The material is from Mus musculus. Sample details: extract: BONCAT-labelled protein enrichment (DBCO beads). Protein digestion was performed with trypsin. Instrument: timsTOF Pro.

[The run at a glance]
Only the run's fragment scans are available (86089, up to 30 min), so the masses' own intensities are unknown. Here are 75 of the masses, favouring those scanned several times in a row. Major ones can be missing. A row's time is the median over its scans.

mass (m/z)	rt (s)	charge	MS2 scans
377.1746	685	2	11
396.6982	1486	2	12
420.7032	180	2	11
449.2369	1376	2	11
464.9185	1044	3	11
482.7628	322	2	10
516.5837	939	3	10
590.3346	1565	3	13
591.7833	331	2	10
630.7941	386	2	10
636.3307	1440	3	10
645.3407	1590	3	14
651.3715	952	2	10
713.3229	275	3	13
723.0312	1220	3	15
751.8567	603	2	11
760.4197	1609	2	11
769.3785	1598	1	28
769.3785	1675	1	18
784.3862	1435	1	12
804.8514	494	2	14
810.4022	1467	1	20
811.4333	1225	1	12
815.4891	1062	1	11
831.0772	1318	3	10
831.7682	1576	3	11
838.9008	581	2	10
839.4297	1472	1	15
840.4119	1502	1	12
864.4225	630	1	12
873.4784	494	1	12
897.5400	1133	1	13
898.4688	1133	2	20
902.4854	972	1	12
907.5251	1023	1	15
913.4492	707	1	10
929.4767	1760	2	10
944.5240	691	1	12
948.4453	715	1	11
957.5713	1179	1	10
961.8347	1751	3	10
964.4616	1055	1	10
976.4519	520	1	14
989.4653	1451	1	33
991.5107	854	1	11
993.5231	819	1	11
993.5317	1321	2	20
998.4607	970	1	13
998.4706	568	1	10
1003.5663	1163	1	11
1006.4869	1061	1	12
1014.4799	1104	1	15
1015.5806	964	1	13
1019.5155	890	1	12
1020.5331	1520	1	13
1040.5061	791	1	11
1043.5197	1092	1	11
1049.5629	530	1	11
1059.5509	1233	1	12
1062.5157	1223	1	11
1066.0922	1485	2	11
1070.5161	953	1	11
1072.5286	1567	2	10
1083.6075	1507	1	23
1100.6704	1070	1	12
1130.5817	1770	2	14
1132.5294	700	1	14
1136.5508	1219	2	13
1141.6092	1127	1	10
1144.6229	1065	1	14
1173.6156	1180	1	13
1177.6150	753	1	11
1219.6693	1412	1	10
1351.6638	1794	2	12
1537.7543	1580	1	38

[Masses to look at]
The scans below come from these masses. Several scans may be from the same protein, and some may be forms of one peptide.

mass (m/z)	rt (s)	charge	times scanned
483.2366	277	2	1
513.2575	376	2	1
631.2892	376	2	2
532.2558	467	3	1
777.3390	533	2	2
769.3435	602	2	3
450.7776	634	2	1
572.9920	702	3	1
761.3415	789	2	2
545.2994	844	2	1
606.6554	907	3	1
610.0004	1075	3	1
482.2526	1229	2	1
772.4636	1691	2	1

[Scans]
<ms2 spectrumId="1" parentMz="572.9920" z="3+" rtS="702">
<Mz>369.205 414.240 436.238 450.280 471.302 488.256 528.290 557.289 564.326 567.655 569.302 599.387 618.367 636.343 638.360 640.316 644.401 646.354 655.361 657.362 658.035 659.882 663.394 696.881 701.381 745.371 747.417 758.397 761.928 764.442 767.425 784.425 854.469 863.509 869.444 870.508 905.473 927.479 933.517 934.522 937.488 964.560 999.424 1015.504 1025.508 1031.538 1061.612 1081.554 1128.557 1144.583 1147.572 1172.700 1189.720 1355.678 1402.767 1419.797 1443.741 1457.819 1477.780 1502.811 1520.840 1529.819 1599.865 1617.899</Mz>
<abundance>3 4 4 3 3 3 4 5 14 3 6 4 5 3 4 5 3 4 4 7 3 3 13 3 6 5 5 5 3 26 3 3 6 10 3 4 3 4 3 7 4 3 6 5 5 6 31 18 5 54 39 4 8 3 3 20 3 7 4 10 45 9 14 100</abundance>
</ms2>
Proposed peptide: VPTTEKPTVTVNFRK (0.99)
Source protein: Eukaryotic translation initiation factor 4 gamma 1 (Eif4g1, Q6NZJ6)
Interpreted peaks:
450.280 → y3
564.326 → y4
663.394 → y5
764.442 → y6
863.509 → y7
964.560 → y8
1061.612 → y9
659.882 → y11(2+)
1419.797 → y12
1520.840 → y13
1617.899 → y14
854.469 → b8
747.417 → y6-NH3
1402.767 → y12-NH3

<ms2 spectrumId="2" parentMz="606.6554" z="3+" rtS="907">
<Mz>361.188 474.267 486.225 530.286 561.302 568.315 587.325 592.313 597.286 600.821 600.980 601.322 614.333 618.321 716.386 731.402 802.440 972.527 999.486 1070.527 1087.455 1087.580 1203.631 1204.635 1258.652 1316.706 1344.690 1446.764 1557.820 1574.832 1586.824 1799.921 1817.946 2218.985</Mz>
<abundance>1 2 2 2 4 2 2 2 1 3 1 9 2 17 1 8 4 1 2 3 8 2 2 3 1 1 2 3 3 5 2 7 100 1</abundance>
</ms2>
Proposed peptide: DKQNKPTGFALGSIEGR (0.99)
Source protein: mRNA export factor (Rae1, Q8C570)
Interpreted peaks:
361.188 → y3
474.267 → y4
561.302 → y5
618.321 → y6
731.402 → y7
802.440 → y8
1204.635 → y12
1446.764 → y14
1574.832 → y15
568.315 → y16(3+)
486.225 → b4
614.333 → b5
600.821 → b11(2+)
1344.690 → b13
1586.824 → b15
1557.820 → y15-NH3
999.486 → b9-NH3
1070.527 → b10-NH3
592.313 → b11-NH3(2+)
600.980 → precursor-NH3(3+)
1817.946 → precursor

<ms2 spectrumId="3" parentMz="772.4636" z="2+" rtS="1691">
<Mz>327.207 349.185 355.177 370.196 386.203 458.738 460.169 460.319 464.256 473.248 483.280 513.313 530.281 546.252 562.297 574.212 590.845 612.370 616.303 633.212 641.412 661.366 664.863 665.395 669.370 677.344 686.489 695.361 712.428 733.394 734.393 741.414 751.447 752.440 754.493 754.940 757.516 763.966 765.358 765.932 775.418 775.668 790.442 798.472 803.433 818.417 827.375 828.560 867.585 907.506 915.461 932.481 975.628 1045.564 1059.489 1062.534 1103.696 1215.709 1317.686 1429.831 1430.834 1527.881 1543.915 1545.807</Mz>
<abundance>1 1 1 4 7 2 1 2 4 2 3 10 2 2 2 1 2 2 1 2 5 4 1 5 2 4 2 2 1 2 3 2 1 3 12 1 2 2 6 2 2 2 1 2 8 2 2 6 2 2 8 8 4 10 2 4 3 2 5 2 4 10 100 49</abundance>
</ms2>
Proposed peptide: LTLSDFLIKPIQR (0.90)
Source protein: Kalirin (Kalrn, A2CG49)
Interpreted peaks:
513.313 → y4
641.412 → y5
754.493 → y6
867.585 → y7
665.395 → y11(2+)
1430.834 → y12
530.281 → b5
677.344 → b6
790.442 → b7
612.370 → b11-H2O(2+)
1543.915 → precursor

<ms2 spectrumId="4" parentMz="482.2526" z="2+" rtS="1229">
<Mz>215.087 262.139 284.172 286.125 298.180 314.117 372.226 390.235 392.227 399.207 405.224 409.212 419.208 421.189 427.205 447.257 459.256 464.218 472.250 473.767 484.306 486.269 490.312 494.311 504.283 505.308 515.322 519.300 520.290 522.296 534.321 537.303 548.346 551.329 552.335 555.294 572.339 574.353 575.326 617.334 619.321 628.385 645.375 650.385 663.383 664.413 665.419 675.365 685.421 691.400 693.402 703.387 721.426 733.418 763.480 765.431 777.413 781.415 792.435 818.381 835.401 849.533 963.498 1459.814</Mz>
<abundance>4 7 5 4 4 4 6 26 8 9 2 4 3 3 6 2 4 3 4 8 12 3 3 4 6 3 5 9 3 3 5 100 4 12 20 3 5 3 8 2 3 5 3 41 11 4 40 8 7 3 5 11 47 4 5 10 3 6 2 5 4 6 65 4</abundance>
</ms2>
Proposed peptide: C[+39.9949]VAIFKDK (0.75)
Source protein: mRNA export factor (Rae1, Q8C570), if the peptide is right
Interpreted peaks:
262.139 → y2
390.235 → y3
537.303 → y4
650.385 → y5
721.426 → y6
314.117 → b3
427.205 → b4
372.226 → y3-H2O
519.300 → y4-H2O
215.087 → a2
286.125 → a3
399.207 → a4
963.498 → precursor
504.283 → IFKD internal

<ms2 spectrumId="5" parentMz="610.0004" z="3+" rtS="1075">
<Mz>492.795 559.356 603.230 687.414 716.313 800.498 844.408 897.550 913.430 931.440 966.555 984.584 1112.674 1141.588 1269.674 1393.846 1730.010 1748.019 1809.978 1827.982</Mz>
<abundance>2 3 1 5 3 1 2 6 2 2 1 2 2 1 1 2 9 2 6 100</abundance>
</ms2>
Proposed peptide: ASQKEDGKSSLVVVQPR (0.60)
Source protein: Uncharacterized protein (4930563M21Rik, Q8CER3), if the peptide is right
Interpreted peaks:
897.550 → y8
984.584 → y9
492.795 → y9(2+)
1112.674 → y10
716.313 → b7
844.408 → b8
931.440 → b9
966.555 → y9-H2O
913.430 → b9-H2O
1827.982 → precursor

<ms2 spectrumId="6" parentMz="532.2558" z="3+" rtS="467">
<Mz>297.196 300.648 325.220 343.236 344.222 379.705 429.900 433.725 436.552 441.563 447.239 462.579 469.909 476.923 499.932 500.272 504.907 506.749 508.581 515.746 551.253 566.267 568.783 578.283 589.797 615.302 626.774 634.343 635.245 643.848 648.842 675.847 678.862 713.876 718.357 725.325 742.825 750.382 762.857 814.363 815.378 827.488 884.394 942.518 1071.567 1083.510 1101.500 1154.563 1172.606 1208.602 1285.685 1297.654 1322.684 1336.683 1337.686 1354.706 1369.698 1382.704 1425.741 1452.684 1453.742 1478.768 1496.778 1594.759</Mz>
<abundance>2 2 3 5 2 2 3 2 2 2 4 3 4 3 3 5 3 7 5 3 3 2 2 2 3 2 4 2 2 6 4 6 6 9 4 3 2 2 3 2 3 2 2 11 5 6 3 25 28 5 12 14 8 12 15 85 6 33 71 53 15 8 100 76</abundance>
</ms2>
Proposed peptide: AAS[+79.9663]LTEDRGRDPVK (0.75)
Source protein: Eukaryotic translation initiation factor 4 gamma 1 (Eif4g1, Q6NZJ6), if the peptide is right
Interpreted peaks:
343.236 → y3
827.488 → y7
942.518 → y8
1071.567 → y9
1172.606 → y10
1285.685 → y11
1452.684 → y12
508.581 → y13(3+)
626.774 → b11(2+)
634.343 → y11-H2O(2+)
1354.706 → y12-H3PO4
1425.741 → y13-H3PO4
635.245 → b6-H2O
1154.563 → b11-H3PO4
675.847 → b13-H3PO4(2+)
1594.759 → precursor

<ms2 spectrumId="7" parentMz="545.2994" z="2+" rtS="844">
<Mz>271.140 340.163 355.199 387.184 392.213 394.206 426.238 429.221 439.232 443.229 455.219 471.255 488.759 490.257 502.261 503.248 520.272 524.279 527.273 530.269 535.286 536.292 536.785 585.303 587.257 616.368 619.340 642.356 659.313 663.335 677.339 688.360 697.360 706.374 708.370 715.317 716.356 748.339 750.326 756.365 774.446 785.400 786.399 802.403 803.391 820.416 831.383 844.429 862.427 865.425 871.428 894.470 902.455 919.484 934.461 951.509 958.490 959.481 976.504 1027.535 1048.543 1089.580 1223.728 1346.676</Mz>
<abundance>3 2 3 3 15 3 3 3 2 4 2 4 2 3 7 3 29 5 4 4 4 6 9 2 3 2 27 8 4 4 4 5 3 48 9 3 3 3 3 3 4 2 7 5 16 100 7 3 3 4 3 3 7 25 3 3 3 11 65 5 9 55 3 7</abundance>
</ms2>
Proposed peptide: IGVNSVQSASK (0.99)
Source protein: Pleckstrin and Sec7 domain containing 3 (Psd3, Q8C0E9)
Interpreted peaks:
392.213 → y4
520.272 → y5
619.340 → y6
706.374 → y7
820.416 → y8
919.484 → y9
976.504 → y10
488.759 → y10(2+)
471.255 → b5
502.261 → y5-H2O
503.248 → y5-NH3
688.360 → y7-H2O
802.403 → y8-H2O
803.391 → y8-NH3
902.455 → y9-NH3
958.490 → y10-H2O
959.481 → y10-NH3
536.292 → precursor-H2O(2+)
536.785 → precursor-NH3(2+)
271.140 → GVN internal

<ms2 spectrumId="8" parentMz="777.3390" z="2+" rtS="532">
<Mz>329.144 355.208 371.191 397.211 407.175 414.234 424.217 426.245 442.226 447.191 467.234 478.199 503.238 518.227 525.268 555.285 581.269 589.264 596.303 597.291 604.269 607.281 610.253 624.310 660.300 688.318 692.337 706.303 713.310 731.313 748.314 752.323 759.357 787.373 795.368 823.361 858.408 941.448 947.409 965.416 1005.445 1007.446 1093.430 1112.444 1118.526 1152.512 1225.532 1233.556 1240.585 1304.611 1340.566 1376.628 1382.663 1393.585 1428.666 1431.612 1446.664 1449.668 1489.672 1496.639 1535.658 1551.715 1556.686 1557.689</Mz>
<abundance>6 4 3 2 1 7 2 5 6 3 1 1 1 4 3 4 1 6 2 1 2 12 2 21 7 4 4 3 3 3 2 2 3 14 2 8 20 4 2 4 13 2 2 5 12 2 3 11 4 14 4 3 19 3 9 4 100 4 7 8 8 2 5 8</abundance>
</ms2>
Proposed peptide: no peptide assigned

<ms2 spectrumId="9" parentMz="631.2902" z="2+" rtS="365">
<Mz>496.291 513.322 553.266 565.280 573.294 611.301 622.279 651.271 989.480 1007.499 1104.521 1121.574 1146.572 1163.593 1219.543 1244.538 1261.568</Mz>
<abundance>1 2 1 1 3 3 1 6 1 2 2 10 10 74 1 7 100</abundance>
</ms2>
Proposed peptide: YSREDS[+79.9663]IRR (0.85)
Source protein: Pleckstrin and Sec7 domain containing 3 (Psd3, Q8C0E9)
Interpreted peaks:
611.301 → y4
651.271 → b5
513.322 → y4-H3PO4
989.480 → b8-H3PO4
622.279 → precursor-H2O(2+)
1261.568 → precursor

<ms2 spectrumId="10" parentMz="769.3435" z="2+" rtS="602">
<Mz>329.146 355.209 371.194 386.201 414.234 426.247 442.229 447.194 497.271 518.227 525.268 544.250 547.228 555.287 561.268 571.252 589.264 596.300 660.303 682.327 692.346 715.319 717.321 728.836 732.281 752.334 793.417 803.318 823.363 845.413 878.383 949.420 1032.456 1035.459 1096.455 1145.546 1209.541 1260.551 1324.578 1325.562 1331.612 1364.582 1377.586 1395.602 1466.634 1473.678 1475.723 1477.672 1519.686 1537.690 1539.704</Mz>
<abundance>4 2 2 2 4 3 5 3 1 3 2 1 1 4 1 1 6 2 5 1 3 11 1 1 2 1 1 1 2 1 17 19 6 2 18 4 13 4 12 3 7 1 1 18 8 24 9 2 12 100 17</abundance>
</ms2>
Proposed peptide: AAADLM[+15.9949]AYC[+57.0215]EAHAK (0.99)
Source protein: Guanine nucleotide-binding protein G(I)/G(S)/G(O) subunit gamma-2 (Gng2, P63213)
Interpreted peaks:
355.209 → y3
426.247 → y4
555.287 → y5
715.319 → y6
878.383 → y7
949.420 → y8
1096.455 → y9
1209.541 → y10
1324.578 → y11
1395.602 → y12
1466.634 → y13
329.146 → b4
442.229 → b5
589.264 → b6
660.303 → b7
823.363 → b8
1032.456 → y9-CH4SO
1145.546 → y10-CH4SO
1331.612 → y12-CH4SO
1377.586 → y12-H2O
525.268 → b6-CH4SO
571.252 → b6-H2O
596.300 → b7-CH4SO
414.234 → a5
561.268 → a6
371.194 → AADL internal
447.194 → ADLM[+15.9949] internal

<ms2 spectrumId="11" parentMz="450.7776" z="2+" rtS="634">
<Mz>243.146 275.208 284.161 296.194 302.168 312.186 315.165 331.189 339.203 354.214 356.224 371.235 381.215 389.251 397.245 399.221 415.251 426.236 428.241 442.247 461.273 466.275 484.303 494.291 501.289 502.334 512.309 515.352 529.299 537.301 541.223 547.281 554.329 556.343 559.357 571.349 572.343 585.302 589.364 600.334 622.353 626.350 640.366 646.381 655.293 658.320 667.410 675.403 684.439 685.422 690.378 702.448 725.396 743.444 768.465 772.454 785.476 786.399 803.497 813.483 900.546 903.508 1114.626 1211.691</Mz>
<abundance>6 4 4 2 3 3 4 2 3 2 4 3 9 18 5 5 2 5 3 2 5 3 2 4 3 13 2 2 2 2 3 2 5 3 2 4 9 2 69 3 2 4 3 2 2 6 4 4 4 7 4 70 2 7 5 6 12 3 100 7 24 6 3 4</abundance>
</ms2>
Proposed peptide: not identified

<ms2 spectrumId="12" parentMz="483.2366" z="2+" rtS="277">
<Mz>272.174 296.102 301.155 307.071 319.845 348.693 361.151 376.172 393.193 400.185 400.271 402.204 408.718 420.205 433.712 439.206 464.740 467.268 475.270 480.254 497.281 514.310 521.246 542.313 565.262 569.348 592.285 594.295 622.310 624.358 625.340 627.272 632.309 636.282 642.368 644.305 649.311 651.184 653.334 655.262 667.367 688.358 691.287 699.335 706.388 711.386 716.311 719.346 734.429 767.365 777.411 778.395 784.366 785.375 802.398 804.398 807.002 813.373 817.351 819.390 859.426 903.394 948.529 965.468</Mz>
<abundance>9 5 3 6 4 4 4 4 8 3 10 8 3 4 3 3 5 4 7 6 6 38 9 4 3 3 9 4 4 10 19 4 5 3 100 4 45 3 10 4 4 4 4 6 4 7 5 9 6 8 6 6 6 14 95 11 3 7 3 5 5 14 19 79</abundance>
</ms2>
Proposed peptide: YC[+57.0215]QNKPR (0.99)
Source protein: Kalirin (Kalrn, A2CG49) (or a close relative)
Interpreted peaks:
272.174 → y2
400.271 → y3
514.310 → y4
642.368 → y5
802.398 → y6
497.281 → y4-NH3
625.340 → y5-NH3
785.375 → y6-NH3
393.193 → y6-NH3(2+)
296.102 → a2
965.468 → precursor

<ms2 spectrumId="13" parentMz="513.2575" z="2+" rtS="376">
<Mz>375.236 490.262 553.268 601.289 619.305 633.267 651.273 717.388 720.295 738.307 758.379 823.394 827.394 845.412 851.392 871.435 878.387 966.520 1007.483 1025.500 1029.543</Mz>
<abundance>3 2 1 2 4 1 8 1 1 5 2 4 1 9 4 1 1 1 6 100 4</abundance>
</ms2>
Proposed peptide: YSREDSIR (0.99)
Source protein: Pleckstrin and Sec7 domain containing 3 (Psd3, Q8C0E9)
Interpreted peaks:
375.236 → y3
490.262 → y4
619.305 → y5
651.273 → b5
738.307 → b6
851.392 → b7
601.289 → y5-H2O
758.379 → y6-NH3
845.412 → y7-NH3
633.267 → b5-H2O
720.295 → b6-H2O
823.394 → a7
1025.500 → precursor

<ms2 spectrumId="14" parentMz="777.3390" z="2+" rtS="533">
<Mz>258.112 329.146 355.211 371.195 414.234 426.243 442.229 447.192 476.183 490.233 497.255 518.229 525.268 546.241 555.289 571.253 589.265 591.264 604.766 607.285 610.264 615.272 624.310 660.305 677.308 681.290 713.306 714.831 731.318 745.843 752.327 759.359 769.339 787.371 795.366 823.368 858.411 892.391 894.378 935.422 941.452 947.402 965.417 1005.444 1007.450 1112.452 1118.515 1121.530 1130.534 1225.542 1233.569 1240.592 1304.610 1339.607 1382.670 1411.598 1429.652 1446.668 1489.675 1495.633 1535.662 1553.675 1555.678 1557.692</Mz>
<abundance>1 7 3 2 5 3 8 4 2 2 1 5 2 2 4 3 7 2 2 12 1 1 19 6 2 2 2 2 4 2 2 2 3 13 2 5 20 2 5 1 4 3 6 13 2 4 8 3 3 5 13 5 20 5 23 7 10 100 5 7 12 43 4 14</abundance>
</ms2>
Proposed peptide: unidentified

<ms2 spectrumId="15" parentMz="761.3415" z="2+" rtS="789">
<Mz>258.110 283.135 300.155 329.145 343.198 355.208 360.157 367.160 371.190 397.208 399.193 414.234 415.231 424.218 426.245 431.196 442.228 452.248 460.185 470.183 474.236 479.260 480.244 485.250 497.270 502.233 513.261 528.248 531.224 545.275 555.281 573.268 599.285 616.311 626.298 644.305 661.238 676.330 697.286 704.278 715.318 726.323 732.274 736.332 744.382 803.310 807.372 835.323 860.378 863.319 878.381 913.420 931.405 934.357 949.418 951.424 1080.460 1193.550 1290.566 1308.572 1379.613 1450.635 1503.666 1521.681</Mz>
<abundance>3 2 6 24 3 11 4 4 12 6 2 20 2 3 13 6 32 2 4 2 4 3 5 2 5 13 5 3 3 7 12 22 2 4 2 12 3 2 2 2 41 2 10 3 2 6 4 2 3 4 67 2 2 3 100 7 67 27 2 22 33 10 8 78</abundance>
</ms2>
Compared with scan 10, the neutral mass is about 16.00 Da lighter. The peaks in common include that scan's b4, b5, y3, y4, y5, y6, y7 and y8. Moved by the same mass: that scan's b6 to 573.268, b7 to 644.305, b8 to 807.372, y9 to 1080.460, y10 to 1193.550.
Proposed peptide: AAADLMAYC[+57.0215]EAHAK (0.99)
Source protein: Guanine nucleotide-binding protein G(I)/G(S)/G(O) subunit gamma-2 (Gng2, P63213)
Interpreted peaks:
355.208 → y3
426.245 → y4
555.281 → y5
715.318 → y6
878.381 → y7
949.418 → y8
1080.460 → y9
1193.550 → y10
1308.572 → y11
1379.613 → y12
1450.635 → y13
329.145 → b4
442.228 → b5
573.268 → b6
644.305 → b7
807.372 → b8
860.378 → y7-H2O
931.405 → y8-H2O
1290.566 → y11-H2O
424.218 → b5-H2O
626.298 → b7-H2O
414.234 → a5
545.275 → a6
616.311 → a7
1521.681 → precursor
258.110 → AAD internal
300.155 → ADL internal
360.157 → DLM internal
371.190 → AADL internal
431.196 → ADLM internal

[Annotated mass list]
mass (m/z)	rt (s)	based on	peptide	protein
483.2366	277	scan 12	YC[+57.0215]QNKPR	Kalrn (or a close relative)
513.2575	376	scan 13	YSREDSIR	Psd3
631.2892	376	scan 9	YSREDS[+79.9663]IRR	Psd3
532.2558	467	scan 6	AAS[+79.9663]LTEDRGRDPVK (uncertain)	Eif4g1, if the peptide is right
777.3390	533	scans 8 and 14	unknown	-
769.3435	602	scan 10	AAADLM[+15.9949]AYC[+57.0215]EAHAK	Gng2
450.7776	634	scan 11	unknown	-
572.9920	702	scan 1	VPTTEKPTVTVNFRK	Eif4g1
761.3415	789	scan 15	AAADLMAYC[+57.0215]EAHAK	Gng2
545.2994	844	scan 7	IGVNSVQSASK	Psd3
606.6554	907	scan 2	DKQNKPTGFALGSIEGR	Rae1
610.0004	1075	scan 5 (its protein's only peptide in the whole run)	ASQKEDGKSSLVVVQPR (uncertain)	Uncharacterized protein (Q8CER3), if the peptide is right (rests on one peptide)
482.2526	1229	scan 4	C[+39.9949]VAIFKDK (uncertain)	Rae1, if the peptide is right
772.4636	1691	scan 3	LTLSDFLIKPIQR	Kalrn

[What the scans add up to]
- Scans 3 and 12: 2 peptides of Kalirin (Kalrn, A2CG49). These scans cover residues 1992-1998 and 2021-2033 of its 2964 residues. 1 of the peptides could also come from a close relative.
- Scans 7, 9 and 13: 3 peptides of Pleckstrin and Sec7 domain containing 3 (Psd3, Q8C0E9). These scans cover residues 2-12 and 23-31 of its 390 residues.